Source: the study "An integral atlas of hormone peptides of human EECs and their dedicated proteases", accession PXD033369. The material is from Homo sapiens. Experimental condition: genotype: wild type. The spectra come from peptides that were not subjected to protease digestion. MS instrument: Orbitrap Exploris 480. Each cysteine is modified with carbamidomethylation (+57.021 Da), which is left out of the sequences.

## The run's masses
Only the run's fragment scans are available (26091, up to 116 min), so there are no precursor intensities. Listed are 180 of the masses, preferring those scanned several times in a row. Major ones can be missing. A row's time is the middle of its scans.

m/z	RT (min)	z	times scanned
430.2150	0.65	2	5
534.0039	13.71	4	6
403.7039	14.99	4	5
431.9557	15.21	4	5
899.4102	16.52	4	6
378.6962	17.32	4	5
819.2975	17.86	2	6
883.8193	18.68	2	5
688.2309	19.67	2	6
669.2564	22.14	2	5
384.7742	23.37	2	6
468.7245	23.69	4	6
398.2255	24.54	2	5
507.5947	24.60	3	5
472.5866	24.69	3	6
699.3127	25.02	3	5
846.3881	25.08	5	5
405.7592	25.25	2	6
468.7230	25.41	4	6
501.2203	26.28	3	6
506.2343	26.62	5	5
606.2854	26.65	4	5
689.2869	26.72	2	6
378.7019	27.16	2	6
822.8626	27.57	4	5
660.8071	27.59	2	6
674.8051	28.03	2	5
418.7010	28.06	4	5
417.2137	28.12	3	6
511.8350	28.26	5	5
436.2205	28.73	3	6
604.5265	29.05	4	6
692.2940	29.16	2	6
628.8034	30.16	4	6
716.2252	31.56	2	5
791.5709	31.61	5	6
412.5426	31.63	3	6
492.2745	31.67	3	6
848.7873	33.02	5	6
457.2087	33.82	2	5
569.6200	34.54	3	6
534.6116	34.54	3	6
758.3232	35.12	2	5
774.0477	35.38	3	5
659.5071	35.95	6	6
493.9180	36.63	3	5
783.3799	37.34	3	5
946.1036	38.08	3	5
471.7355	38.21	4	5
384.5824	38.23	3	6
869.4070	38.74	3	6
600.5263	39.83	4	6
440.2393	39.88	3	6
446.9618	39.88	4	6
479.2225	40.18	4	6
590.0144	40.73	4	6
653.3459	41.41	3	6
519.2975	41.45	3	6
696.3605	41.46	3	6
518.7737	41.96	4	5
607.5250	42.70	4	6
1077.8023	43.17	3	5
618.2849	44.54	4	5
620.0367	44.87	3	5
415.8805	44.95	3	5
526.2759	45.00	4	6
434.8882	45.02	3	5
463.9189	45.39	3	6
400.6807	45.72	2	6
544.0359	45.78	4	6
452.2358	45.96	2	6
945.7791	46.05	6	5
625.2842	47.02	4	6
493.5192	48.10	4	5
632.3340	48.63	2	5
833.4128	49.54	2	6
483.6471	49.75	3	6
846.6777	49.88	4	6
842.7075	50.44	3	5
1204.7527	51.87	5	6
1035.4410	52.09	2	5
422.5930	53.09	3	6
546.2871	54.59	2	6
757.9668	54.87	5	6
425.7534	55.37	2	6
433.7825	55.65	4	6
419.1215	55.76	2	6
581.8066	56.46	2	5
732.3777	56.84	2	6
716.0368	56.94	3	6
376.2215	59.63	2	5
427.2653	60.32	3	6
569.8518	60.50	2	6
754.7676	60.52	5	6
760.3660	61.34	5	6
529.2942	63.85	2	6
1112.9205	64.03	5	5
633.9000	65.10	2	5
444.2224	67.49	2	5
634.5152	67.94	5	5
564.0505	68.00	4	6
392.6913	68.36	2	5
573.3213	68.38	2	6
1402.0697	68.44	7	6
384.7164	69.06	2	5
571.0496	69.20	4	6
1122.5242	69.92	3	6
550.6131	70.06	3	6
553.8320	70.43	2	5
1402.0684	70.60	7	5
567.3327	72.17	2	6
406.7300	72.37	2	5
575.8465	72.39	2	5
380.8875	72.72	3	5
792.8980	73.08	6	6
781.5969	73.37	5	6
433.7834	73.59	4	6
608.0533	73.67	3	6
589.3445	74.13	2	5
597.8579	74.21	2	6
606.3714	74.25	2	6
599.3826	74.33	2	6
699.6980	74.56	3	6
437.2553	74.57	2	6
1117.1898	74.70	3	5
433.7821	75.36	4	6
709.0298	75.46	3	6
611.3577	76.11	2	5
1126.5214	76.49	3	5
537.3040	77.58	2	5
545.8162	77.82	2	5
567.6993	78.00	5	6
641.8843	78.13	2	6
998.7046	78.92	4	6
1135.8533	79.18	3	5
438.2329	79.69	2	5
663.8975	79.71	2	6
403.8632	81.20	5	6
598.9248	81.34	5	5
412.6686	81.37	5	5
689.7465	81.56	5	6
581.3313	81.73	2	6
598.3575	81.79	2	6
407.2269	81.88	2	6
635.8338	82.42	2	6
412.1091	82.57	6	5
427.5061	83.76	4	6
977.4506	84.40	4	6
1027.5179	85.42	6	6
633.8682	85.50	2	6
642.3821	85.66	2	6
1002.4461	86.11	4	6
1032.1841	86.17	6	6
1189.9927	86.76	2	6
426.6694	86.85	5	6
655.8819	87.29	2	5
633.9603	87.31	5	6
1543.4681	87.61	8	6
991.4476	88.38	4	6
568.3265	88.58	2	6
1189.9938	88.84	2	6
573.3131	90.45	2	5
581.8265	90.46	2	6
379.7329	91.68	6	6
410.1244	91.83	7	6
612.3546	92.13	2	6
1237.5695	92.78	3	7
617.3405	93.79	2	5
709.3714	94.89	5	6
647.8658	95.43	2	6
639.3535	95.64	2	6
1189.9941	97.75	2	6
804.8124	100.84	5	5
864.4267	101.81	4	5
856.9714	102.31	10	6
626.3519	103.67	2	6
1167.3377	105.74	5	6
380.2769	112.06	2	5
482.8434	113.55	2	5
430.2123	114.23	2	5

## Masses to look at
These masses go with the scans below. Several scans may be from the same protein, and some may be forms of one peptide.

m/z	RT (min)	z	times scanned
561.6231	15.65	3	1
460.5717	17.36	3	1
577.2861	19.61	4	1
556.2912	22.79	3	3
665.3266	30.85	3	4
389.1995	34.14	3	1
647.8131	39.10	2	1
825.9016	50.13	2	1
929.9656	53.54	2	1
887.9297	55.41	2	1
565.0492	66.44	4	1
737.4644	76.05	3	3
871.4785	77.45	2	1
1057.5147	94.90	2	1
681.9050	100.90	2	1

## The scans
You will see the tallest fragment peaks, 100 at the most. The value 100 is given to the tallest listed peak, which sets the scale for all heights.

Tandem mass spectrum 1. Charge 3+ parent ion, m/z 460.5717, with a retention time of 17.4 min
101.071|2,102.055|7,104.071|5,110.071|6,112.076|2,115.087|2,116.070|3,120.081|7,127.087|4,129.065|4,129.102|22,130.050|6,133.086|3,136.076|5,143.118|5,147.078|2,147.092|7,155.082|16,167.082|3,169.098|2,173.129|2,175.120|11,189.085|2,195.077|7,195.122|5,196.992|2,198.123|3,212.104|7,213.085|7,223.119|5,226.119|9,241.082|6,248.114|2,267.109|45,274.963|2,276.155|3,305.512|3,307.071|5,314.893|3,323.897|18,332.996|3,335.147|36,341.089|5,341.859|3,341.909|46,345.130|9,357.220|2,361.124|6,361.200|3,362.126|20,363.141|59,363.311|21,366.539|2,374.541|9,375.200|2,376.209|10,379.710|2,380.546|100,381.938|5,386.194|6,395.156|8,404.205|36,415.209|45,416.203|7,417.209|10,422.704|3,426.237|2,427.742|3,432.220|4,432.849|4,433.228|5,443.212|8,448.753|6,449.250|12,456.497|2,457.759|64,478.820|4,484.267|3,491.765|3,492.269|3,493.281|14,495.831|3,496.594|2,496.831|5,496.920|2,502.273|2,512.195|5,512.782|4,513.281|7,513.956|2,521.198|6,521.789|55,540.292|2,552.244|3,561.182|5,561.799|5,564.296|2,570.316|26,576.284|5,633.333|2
Fragment annotation:
* 175.120 = y1
* 457.759 = y8^2
* 493.281 = y9^2
* 521.789 = y10^2
* 570.316 = y11^2
* 380.546 = y11^3
* 241.082 = b2
* 395.156 = b4
* 449.250 = y8-NH3^2
* 513.281 = y10-NH3^2
* 561.799 = y11-NH3^2
* 213.085 = a2
* 226.119 = internal PGA
* 101.071 = Imm-Q
* 102.055 = Imm-E
Call: [Gln->pyro-Glu]-QEPGAPAAGMRRR
How sure: 0.30
Source protein: Carboxypeptidase E (CPE, P16870), if the peptide is right

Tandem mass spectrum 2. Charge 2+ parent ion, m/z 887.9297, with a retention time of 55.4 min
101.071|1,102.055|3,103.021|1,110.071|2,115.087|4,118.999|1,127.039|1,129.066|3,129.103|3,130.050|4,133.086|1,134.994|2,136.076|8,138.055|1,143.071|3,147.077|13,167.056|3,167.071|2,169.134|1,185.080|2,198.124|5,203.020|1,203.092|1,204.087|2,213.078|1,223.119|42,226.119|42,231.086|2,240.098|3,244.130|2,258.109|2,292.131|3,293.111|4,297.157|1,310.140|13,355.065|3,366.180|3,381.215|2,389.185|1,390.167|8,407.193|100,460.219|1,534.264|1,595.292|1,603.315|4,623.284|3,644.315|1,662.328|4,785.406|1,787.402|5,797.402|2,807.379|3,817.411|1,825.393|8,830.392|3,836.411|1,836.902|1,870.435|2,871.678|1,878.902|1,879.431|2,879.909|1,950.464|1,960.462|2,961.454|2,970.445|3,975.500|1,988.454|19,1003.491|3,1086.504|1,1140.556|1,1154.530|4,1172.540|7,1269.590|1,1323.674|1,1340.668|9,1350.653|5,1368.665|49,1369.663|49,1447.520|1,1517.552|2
Fragment annotation:
* 310.140 = y2
* 407.193 = y3
* 603.315 = y5
* 787.402 = y7
* 950.464 = y8
* 366.180 = b3
* 534.264 = b5
* 662.328 = b6
* 825.393 = b7
* 988.454 = b8
* 1172.540 = b10
* 1269.590 = b11
* 1368.665 = b12
* 292.131 = y2-H2O
* 293.111 = y2-NH3
* 389.185 = y3-H2O
* 390.167 = y3-NH3
* 644.315 = b6-H2O
* 807.379 = b7-H2O
* 970.445 = b8-H2O
* 1154.530 = b10-H2O
* 1350.653 = b12-H2O
* 102.055 = a1
* 960.462 = a8
* 1340.668 = a12
* 198.124 = internal PQ-CO
* 226.119 = internal PQ
* 297.157 = internal PAQ
* 381.215 = internal PSPV
* 460.219 = internal PAQY
* 623.284 = internal PAQYY
* 101.071 = Imm-Q
* 110.071 = Imm-H
* 136.076 = Imm-Y
* 1369.663 = b12+i
Call: EVHPAQYYPSPVPQY
How sure: 0.99
Source protein: Transmembrane protease serine 2 (TMPRSS2, O15393)

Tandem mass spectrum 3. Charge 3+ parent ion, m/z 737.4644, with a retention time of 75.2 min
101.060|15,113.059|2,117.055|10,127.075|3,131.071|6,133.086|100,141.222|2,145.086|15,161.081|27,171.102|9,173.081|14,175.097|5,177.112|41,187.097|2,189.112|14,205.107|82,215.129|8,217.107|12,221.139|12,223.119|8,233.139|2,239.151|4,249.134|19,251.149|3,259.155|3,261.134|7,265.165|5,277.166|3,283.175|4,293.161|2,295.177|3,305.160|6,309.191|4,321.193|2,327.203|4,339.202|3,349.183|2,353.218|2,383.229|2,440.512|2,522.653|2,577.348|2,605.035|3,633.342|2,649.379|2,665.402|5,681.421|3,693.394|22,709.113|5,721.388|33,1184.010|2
Fragment annotation: none made
Call: no reliable match

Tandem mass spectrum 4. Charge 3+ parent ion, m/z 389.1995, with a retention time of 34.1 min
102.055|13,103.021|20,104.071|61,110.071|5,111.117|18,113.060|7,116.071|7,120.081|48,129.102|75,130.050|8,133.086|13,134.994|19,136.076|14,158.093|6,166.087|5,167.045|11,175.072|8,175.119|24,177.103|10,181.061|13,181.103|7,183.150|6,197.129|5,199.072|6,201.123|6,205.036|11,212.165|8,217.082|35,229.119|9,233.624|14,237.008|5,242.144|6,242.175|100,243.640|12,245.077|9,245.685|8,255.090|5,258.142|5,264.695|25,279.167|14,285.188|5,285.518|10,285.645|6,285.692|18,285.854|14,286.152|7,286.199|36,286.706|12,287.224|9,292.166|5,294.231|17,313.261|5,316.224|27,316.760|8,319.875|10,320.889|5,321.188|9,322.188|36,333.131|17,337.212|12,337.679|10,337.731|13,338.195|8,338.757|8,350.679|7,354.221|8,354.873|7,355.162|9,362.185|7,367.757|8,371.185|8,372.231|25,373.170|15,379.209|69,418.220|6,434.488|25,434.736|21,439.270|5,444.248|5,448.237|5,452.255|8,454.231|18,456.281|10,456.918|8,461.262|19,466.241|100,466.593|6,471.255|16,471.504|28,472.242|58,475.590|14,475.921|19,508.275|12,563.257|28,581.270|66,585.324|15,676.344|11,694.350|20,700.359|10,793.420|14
Fragment annotation:
* 175.119 = y1
* 322.188 = y2
* 379.209 = y3
* 466.241 = y4
* 233.624 = y4^2
* 581.270 = y5
* 694.350 = y6
* 793.420 = y7
* 461.262 = y8^2
* 245.077 = b2
* 373.170 = b3
* 472.242 = b4
* 585.324 = b5
* 700.359 = b6
* 350.679 = b6^2
* 158.093 = y1-NH3
* 362.185 = y3-NH3
* 563.257 = y5-H2O
* 676.344 = y6-H2O
* 452.255 = y8-H2O^2
* 355.162 = b3-H2O
* 454.231 = b4-H2O
* 217.082 = a2
* 444.248 = a4
* 456.281 = internal KVLD
* 102.055 = Imm-E
* 120.081 = Imm-F
Call: DEKVLDSGFR
How sure: 0.99
Source protein: Polymeric immunoglobulin receptor (PIGR, P01833)

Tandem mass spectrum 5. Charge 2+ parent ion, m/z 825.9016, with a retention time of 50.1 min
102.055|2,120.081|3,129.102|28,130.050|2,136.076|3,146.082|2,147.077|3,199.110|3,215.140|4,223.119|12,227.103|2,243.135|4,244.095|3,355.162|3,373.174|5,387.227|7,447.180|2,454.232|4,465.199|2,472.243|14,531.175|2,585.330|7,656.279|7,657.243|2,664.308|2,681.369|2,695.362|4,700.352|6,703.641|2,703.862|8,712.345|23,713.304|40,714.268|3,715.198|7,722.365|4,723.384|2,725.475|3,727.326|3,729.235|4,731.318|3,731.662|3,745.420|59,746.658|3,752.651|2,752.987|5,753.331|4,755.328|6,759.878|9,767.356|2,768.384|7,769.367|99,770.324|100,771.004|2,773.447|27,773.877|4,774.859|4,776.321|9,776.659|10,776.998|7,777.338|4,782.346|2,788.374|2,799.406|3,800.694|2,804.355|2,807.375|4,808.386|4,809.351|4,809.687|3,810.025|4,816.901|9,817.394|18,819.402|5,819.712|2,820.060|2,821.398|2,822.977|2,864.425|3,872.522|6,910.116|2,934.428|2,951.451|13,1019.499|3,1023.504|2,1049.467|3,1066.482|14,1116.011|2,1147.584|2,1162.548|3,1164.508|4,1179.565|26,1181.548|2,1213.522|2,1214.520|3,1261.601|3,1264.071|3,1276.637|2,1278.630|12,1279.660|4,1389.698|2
Relative to scan 4, this peptide measures about 485.21 Da heavier. The peaks in common include that scan's b3, b4, b5 and b6. Moved by the same mass: that scan's y3 to 864.425 (y7 here), y4 to 951.451 (y8 here), y5 to 1066.482 (y9 here), y6 to 1179.565 (y10 here), y7 to 1278.630 (y11 here).
Fragment annotation:
* 864.425 = y7
* 951.451 = y8
* 1066.482 = y9
* 1179.565 = y10
* 1278.630 = y11
* 703.862 = y12^2
* 768.384 = y13^2
* 373.174 = b3
* 472.243 = b4
* 585.330 = b5
* 700.352 = b6
* 1147.584 = b10
* 1276.637 = b11
* 1389.698 = b12
* 695.362 = b12^2
* 759.878 = b13^2
* 244.095 = y2-H2O
* 934.428 = y8-NH3
* 1049.467 = y9-NH3
* 1162.548 = y10-NH3
* 1261.601 = y11-NH3
* 355.162 = b3-H2O
* 454.232 = b4-H2O
* 769.367 = b7-H2O
* 816.901 = p-H2O^2
* 817.394 = p-NH3^2
* 102.055 = Imm-E
* 120.081 = Imm-F
Call: DEKVLDSGFREIEN
How sure: 0.99
Source protein: Polymeric immunoglobulin receptor (PIGR, P01833)

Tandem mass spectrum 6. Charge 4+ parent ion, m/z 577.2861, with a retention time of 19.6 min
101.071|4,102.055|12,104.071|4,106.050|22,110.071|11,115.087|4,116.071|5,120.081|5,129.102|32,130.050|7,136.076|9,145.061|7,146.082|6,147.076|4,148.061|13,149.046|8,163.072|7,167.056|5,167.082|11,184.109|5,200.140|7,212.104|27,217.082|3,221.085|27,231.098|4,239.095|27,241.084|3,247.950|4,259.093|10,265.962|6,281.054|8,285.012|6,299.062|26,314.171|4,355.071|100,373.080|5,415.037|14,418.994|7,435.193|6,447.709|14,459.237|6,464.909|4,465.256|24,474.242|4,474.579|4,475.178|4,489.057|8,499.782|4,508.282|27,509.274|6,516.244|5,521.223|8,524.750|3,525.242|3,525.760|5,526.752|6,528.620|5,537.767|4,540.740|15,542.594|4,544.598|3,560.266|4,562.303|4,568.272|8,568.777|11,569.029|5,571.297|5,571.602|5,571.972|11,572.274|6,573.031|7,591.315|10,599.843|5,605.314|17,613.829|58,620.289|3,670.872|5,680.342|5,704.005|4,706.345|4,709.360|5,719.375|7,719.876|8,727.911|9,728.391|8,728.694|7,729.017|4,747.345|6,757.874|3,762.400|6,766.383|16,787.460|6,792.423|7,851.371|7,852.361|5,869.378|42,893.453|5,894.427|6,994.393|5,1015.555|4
Fragment annotation:
* 106.050 = y1
* 163.072 = y2
* 521.223 = y6
* 869.378 = y9
* 435.193 = y9^2
* 540.740 = y11^2
* 465.256 = b4
* 787.460 = b7
* 1015.555 = b9
* 508.282 = b9^2
* 613.829 = b11^2
* 719.375 = b13^2
* 893.453 = b16^2
* 145.061 = y2-H2O
* 851.371 = y9-H2O
* 605.314 = b11-NH3^2
* 573.031 = p-NH3^4
* 110.071 = Imm-H
* 719.876 = b13^2+i
Call: RPPNPPKPMPNPNPNHPSSSGS
How sure: 0.90
Source protein: CD99 antigen (CD99, P14209)

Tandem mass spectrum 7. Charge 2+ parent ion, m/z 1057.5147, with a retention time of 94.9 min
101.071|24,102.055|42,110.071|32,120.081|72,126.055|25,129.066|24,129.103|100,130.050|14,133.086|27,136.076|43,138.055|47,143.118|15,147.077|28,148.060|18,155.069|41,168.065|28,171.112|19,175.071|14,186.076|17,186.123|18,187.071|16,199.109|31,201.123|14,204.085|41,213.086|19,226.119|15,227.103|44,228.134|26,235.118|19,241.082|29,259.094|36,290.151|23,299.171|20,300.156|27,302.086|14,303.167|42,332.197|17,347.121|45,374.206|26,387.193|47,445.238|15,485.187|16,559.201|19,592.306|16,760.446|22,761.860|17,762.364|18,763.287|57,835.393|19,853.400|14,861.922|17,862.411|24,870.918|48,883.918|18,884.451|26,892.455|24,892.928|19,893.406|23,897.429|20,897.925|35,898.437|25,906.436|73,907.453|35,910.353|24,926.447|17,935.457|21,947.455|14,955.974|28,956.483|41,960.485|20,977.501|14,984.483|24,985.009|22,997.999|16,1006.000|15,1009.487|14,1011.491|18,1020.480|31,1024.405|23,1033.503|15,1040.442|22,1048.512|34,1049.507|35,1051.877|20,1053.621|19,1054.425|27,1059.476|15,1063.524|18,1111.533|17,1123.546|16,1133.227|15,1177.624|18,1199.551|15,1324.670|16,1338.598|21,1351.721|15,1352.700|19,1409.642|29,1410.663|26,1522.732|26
Fragment annotation:
* 147.077 = y2
* 303.167 = y4
* 374.206 = y5
* 445.238 = y6
* 592.306 = y7
* 1351.721 = y14
* 884.451 = y18^2
* 175.071 = b2
* 347.121 = b4
* 559.201 = b6
* 763.287 = b8
* 910.353 = b9
* 1024.405 = b10
* 1338.598 = b13
* 1409.642 = b14
* 1522.732 = b15
* 761.860 = b15^2
* 835.393 = b16^2
* 870.918 = b17^2
* 906.436 = b18^2
* 955.974 = b19^2
* 984.483 = b20^2
* 129.066 = y2-H2O
* 861.922 = b17-H2O^2
* 862.411 = b17-NH3^2
* 897.429 = b18-H2O^2
* 897.925 = b18-NH3^2
* 947.455 = b19-NH3^2
* 1011.491 = b21-NH3^2
* 1048.512 = p-H2O^2
* 228.134 = internal AVG
* 290.151 = internal FAA
* 299.171 = internal AAVG
* 332.197 = internal ALF
* 120.081 = Imm-F
* 762.364 = b15^2+i
* 956.483 = b19^2+i
Call: SSGDPDGFFNSKVALFAAVGAG
How sure: 0.99
Source protein: Ephrin-B1 (EFNB1, P98172)

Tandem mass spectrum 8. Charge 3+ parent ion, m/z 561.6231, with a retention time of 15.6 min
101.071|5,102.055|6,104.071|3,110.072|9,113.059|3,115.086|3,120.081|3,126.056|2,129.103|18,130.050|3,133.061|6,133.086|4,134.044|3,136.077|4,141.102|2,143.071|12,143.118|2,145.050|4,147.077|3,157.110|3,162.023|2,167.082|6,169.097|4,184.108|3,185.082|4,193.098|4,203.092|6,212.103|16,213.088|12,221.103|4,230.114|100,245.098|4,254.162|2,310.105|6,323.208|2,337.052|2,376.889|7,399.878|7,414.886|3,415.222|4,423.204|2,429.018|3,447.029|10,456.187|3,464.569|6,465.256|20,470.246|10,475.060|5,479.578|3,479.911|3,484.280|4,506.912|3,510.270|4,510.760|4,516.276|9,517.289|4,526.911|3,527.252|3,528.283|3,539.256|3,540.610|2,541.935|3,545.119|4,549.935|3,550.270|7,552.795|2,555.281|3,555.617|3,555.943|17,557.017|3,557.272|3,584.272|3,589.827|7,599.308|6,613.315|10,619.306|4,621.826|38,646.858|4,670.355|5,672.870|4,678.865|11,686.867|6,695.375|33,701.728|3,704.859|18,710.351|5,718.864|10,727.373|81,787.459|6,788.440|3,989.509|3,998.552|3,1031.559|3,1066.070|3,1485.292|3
Fragment annotation:
* 133.061 = y1
* 230.114 = y2
* 254.162 = b2
* 465.256 = b4
* 787.459 = b7
* 1031.559 = b9
* 516.276 = b9^2
* 621.826 = b11^2
* 670.355 = b12^2
* 727.373 = b13^2
* 212.103 = y2-H2O
* 213.088 = y2-NH3
* 613.315 = b11-NH3^2
* 718.864 = b13-NH3^2
* 555.617 = p-H2O^3
* 555.943 = p-NH3^3
* 245.098 = internal PM[Oxidation]
* 323.208 = internal PPK
* 470.246 = internal PKPM[Oxidation]
Call: RPPNPPKPM[Oxidation]PNPNPN
How sure: 0.99
Source protein: CD99 antigen (CD99, P14209)

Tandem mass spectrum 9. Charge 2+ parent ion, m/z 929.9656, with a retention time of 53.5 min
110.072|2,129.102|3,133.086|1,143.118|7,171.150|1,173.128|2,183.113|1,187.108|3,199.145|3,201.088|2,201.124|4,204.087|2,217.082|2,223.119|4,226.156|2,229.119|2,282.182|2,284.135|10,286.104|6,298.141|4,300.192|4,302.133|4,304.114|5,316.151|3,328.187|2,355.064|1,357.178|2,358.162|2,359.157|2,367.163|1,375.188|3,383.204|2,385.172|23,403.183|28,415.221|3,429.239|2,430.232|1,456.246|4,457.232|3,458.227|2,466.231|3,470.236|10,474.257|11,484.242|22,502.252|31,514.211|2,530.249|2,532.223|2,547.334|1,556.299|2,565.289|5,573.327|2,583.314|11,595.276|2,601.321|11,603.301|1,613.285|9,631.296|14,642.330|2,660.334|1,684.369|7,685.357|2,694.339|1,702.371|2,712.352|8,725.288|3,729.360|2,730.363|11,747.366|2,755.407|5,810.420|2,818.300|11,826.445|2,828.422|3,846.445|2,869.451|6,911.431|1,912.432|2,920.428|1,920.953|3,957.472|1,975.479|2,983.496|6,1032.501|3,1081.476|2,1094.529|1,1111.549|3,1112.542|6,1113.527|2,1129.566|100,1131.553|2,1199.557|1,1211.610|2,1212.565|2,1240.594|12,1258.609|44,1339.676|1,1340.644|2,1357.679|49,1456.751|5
Fragment annotation:
* 284.135 = y2
* 383.204 = y3
* 470.236 = y4
* 684.369 = y6
* 755.407 = y7
* 869.451 = y8
* 1129.566 = y10
* 565.289 = y10^2
* 1258.609 = y11
* 1357.679 = y12
* 1456.751 = y13
* 187.108 = b2
* 302.133 = b3
* 403.183 = b4
* 502.252 = b5
* 601.321 = b6
* 730.363 = b7
* 1111.549 = y10-H2O
* 1112.542 = y10-NH3
* 1240.594 = y11-H2O
* 1339.676 = y12-H2O
* 1340.644 = y12-NH3
* 385.172 = b4-H2O
* 484.242 = b5-H2O
* 712.352 = b7-H2O
* 375.188 = a4
* 474.257 = a5
* 573.327 = a6
* 702.371 = a7
* 920.953 = p-H2O^2
* 171.150 = internal VV-CO
* 173.128 = internal TV-CO
* 183.113 = internal TV-H2O
* 199.145 = internal VV
* 201.124 = internal TV
* 217.082 = internal DT
* 229.119 = internal VE
* 282.182 = internal TVV-H2O
* 286.104 = internal SDT-H2O
* 298.141 = internal DTV-H2O
* 300.192 = internal TVV
* 304.114 = internal SDT
* 316.151 = internal DTV
* 328.187 = internal VVE
* 415.221 = internal DTVV
* 429.239 = internal TVVE
* 660.334 = internal PYNATL
* 110.072 = Imm-H
Call: VSDTVVEPYNATLSVHQ
How sure: 0.99
Source protein: Tubulin beta-4A chain (TUBB4A, P04350) (or a close relative)

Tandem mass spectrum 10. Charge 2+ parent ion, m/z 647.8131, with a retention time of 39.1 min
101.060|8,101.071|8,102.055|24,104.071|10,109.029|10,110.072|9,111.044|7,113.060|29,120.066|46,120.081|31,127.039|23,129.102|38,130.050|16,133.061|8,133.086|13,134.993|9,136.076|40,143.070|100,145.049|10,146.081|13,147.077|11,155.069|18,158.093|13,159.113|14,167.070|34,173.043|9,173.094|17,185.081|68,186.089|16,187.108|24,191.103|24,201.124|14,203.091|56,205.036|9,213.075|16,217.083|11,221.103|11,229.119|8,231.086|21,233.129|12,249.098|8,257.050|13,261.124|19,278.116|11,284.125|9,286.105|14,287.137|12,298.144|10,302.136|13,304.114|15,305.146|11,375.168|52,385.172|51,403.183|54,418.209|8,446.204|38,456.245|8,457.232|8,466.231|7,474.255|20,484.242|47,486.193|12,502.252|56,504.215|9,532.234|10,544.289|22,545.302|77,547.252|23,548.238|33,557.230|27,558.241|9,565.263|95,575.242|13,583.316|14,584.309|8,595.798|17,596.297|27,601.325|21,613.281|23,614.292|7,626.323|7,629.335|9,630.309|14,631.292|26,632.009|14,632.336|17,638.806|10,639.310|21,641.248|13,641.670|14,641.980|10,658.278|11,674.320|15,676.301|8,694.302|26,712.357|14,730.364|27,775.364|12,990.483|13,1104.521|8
Against scan 9, this peptide measures about 564.31 Da lighter. Recurring here: that scan's b2, b3, b4, b5, b6 and b7. Moved by the same mass: scan 9's y6 to 120.066 (y1 here), y7 to 191.103 (y2 here), y8 to 305.146 (y3 here), y10 to 565.263 (y5 here), y11 to 694.302 (y6 here).
Fragment annotation:
* 120.066 = y1
* 191.103 = y2
* 305.146 = y3
* 565.263 = y5
* 694.302 = y6
* 187.108 = b2
* 302.136 = b3
* 403.183 = b4
* 502.252 = b5
* 601.325 = b6
* 730.364 = b7
* 990.483 = b9
* 1104.521 = b10
* 102.055 = y1-H2O
* 173.094 = y2-H2O
* 287.137 = y3-H2O
* 547.252 = y5-H2O
* 548.238 = y5-NH3
* 676.301 = y6-H2O
* 775.364 = y7-H2O
* 284.125 = b3-H2O
* 385.172 = b4-H2O
* 484.242 = b5-H2O
* 712.357 = b7-H2O
* 159.113 = a2
* 474.255 = a5
* 638.806 = p-H2O^2
* 286.105 = internal SDT-H2O
* 304.114 = internal SDT
* 375.168 = internal PYN
* 446.204 = internal PYNA
* 136.076 = Imm-Y
Call: VSDTVVEPYNAT
How sure: 0.99
Source protein: Tubulin beta-4A chain (TUBB4A, P04350) (or a close relative)

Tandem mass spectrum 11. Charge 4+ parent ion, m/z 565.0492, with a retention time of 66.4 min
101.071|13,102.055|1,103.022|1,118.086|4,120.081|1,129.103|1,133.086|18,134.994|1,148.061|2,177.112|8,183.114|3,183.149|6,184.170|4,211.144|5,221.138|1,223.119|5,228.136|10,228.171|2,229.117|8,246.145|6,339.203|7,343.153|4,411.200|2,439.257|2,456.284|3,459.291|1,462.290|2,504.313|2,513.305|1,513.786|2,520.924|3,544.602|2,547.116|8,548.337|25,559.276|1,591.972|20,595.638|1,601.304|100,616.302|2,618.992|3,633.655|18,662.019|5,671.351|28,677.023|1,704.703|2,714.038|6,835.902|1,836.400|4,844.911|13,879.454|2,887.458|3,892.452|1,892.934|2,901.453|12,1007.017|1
Fragment annotation:
* 246.145 = y2
* 456.284 = y4
* 513.305 = y5
* 601.304 = b5
* 901.453 = b8
* 544.602 = b13^3
* 671.351 = b17^3
* 228.136 = y2-H2O
* 892.452 = b15-H2O^2
* 892.934 = b15-NH3^2
* 102.055 = a1
* 183.149 = internal IP-CO
* 211.144 = internal IP
* 101.071 = Imm-Q
Call: EESVRQATKRMWELGIPLD-[Amidated]
How sure: 0.90
Source protein: Hydroxyproline dehydrogenase (PRODH2, Q9UF12)

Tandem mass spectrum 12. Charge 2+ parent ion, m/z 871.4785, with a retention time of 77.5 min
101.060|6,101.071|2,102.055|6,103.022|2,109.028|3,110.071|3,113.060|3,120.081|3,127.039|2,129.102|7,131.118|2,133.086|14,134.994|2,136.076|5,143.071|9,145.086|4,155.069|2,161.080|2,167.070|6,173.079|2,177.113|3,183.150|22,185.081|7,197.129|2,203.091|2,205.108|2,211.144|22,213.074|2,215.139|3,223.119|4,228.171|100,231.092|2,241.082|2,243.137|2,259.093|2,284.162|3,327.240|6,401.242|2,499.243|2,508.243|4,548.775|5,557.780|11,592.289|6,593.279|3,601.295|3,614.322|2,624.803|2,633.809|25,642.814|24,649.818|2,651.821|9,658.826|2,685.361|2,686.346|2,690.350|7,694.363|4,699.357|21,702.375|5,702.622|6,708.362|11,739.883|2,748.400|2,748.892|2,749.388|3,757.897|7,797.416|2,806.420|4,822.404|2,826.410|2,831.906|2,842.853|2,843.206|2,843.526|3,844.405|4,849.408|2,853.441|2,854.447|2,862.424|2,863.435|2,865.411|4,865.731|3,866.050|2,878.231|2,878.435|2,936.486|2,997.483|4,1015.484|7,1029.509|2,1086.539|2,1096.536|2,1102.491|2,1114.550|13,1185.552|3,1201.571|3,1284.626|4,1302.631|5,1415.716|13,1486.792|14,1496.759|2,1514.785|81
Fragment annotation:
* 131.118 = y1
* 228.171 = y2
* 327.240 = y3
* 259.093 = b2
* 1015.484 = b10
* 508.243 = b10^2
* 1114.550 = b11
* 557.780 = b11^2
* 601.295 = b12^2
* 1302.631 = b13
* 651.821 = b13^2
* 1415.716 = b14
* 708.362 = b14^2
* 1514.785 = b15
* 757.897 = b15^2
* 806.420 = b16^2
* 241.082 = b2-H2O
* 499.243 = b10-H2O^2
* 1096.536 = b11-H2O
* 548.775 = b11-H2O^2
* 592.289 = b12-H2O^2
* 1284.626 = b13-H2O
* 642.814 = b13-H2O^2
* 699.357 = b14-H2O^2
* 748.892 = b15-H2O^2
* 749.388 = b15-NH3^2
* 797.416 = b16-H2O^2
* 102.055 = a1
* 1486.792 = a15
* 197.129 = internal VP
* 215.139 = internal TL
* 401.242 = internal LVST
* 101.071 = Imm-Q
Call: EEQGGSSRALVSTLVPL-[Amidated]
How sure: 0.99
Source protein: Polymeric immunoglobulin receptor (PIGR, P01833)

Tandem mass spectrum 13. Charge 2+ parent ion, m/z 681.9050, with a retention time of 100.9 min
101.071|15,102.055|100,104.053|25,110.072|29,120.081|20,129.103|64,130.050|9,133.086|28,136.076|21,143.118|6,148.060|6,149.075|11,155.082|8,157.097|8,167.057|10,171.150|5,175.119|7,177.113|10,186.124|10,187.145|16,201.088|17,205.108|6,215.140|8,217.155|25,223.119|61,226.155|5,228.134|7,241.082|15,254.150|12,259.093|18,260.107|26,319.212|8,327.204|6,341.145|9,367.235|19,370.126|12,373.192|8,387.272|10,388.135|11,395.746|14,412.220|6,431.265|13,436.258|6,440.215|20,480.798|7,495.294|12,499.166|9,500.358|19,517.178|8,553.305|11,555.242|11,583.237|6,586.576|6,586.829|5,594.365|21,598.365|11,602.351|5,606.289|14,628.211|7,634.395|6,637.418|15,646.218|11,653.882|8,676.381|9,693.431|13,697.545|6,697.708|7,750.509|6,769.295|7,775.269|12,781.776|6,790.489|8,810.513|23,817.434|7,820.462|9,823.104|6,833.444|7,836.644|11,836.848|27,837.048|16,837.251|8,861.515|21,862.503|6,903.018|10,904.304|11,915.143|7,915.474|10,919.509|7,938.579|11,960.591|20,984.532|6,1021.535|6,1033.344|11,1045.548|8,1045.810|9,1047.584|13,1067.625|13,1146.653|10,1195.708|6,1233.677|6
Fragment annotation:
* 217.155 = y2
* 810.513 = y9
* 341.145 = b4
* 440.215 = b5
* 553.305 = b6
* 820.462 = b9
* 1047.584 = b12
* 1146.653 = b13
* 412.220 = a5
Call: DAPGVIPGIVGAVVV
How sure: 0.90
Source protein: CD99 antigen (CD99, P14209)

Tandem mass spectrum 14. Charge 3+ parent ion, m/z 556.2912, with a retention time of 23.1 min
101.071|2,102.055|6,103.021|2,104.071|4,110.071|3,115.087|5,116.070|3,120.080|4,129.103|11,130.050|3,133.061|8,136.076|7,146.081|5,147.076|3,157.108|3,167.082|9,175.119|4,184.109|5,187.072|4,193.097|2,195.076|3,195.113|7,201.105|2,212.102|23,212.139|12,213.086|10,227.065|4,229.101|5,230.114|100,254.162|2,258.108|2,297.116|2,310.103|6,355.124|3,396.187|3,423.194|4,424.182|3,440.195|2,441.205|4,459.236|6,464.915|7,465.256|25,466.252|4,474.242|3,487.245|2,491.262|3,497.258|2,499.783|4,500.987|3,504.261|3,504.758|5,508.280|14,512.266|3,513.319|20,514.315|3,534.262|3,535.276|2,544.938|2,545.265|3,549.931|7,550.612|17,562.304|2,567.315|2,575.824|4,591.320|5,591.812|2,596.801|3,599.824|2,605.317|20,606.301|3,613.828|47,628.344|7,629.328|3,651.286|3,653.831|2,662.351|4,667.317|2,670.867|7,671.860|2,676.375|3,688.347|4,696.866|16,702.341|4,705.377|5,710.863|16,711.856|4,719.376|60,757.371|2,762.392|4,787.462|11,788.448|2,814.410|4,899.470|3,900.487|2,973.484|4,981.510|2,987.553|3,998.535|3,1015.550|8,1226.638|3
Compared with scan 8, the neutral mass is about 16.00 Da lighter. Shared peaks include that scan's b2, b4, b7, y1 and y2. Moved by the same mass, divided by the ion's charge: scan 8's b9 to 1015.550, b9^2 to 508.280, b11^2 to 613.828, b12^2 to 662.351, b13^2 to 719.376.
Fragment annotation:
* 133.061 = y1
* 230.114 = y2
* 441.205 = y4
* 504.758 = y9^2
* 254.162 = b2
* 465.256 = b4
* 562.304 = b5
* 787.462 = b7
* 1015.550 = b9
* 508.280 = b9^2
* 1226.638 = b11
* 613.828 = b11^2
* 662.351 = b12^2
* 719.376 = b13^2
* 212.102 = y2-H2O
* 213.086 = y2-NH3
* 424.182 = y4-NH3
* 998.535 = b9-NH3
* 605.317 = b11-NH3^2
* 653.831 = b12-NH3^2
* 710.863 = b13-NH3^2
* 987.553 = a9
* 550.612 = p-NH3^3
* 195.113 = internal PP
* 201.105 = internal PM-CO
* 229.101 = internal PM
* 440.195 = internal PMPN
Call: RPPNPPKPMPNPNPN
How sure: 0.99
Source protein: CD99 antigen (CD99, P14209)

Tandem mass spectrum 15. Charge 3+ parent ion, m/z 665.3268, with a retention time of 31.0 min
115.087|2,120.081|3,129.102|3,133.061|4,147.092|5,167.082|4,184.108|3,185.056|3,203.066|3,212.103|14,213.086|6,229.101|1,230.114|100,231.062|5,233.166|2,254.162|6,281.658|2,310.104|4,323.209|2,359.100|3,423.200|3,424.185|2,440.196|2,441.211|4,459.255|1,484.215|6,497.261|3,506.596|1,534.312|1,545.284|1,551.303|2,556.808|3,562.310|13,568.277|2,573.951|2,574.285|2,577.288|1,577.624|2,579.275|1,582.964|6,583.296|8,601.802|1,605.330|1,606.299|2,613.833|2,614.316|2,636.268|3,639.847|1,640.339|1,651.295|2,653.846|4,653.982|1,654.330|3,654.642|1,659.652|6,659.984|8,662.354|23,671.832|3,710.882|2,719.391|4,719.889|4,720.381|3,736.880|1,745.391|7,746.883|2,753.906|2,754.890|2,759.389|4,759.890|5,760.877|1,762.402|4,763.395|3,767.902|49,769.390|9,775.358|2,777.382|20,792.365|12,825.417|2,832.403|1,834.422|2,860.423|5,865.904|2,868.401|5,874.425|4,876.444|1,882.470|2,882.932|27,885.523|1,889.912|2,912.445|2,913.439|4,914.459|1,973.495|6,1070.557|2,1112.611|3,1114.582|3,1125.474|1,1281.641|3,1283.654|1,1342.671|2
Relative to scan 14, the neutral mass is about 327.11 Da heavier. The peaks in common include that scan's y1, y2 and y4. Moved by the same mass, divided by the ion's charge: scan 14's b4 to 792.365 (b7 here), b9 to 1342.671 (b12 here), b9^2 to 671.832 (b12^2 here), b11^2 to 777.382 (b14^2 here), b13^2 to 882.932 (b16^2 here).
Fragment annotation:
* 133.061 = y1
* 230.114 = y2
* 441.211 = y4
* 601.802 = y11^2
* 231.062 = b2
* 484.215 = b4
* 792.365 = b7
* 1342.671 = b12
* 671.832 = b12^2
* 777.382 = b14^2
* 882.932 = b16^2
* 212.103 = y2-H2O
* 213.086 = y2-NH3
* 423.200 = y4-H2O
* 424.185 = y4-NH3
* 825.417 = y15-NH3^2
* 310.104 = b3-H2O
* 874.425 = b16-NH3^2
* 203.066 = a2
* 659.652 = p-NH3^3
* 229.101 = internal PM
* 254.162 = internal PR
* 323.209 = internal PPK
* 440.196 = internal PMPN
* 551.303 = internal PPKPM
* 562.310 = internal PRPPN
* 651.295 = internal PMPNPN
* 659.984 = p-NH3^3+i
Call: DDPRPPNPPKPMPNPNPN
How sure: 0.90
Source protein: CD99 antigen (CD99, P14209)

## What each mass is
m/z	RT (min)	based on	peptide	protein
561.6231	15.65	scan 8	RPPNPPKPM[Oxidation]PNPNPN	CD99
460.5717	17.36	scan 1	[Gln->pyro-Glu]-QEPGAPAAGMRRR (only a guess)	CPE, if the peptide is right
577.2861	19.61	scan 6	RPPNPPKPMPNPNPNHPSSSGS	CD99
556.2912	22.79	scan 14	RPPNPPKPMPNPNPN	CD99
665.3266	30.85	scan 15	DDPRPPNPPKPMPNPNPN	CD99
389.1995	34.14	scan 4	DEKVLDSGFR	PIGR
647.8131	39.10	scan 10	VSDTVVEPYNAT	TUBB4A (or a close relative)
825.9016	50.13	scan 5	DEKVLDSGFREIEN	PIGR
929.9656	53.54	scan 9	VSDTVVEPYNATLSVHQ	TUBB4A (or a close relative)
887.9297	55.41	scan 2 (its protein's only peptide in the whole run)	EVHPAQYYPSPVPQY	TMPRSS2 (rests on one peptide)
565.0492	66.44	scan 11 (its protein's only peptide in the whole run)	EESVRQATKRMWELGIPLD-[Amidated]	PRODH2 (rests on one peptide)
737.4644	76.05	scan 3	unassigned	-
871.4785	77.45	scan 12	EEQGGSSRALVSTLVPL-[Amidated]	PIGR
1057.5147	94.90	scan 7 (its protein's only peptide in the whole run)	SSGDPDGFFNSKVALFAAVGAG	EFNB1 (rests on one peptide)
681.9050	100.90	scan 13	DAPGVIPGIVGAVVV	CD99

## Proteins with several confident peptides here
- Scans 4, 5 and 12: 3 peptides of Polymeric immunoglobulin receptor (PIGR, P01833). These scans cover residues 583-596 and 631-647 of its 764 residues.
- Scans 6, 8, 13, 14 and 15: 4 peptides of CD99 antigen (CD99, P14209). These scans cover residues 65-89 and 122-136 of its 185 residues.
- Scans 9 and 10: 2 peptides of Tubulin beta-4A chain (TUBB4A, P04350). These scans cover residues 175-191 of its 444 residues. Each could also come from a close relative.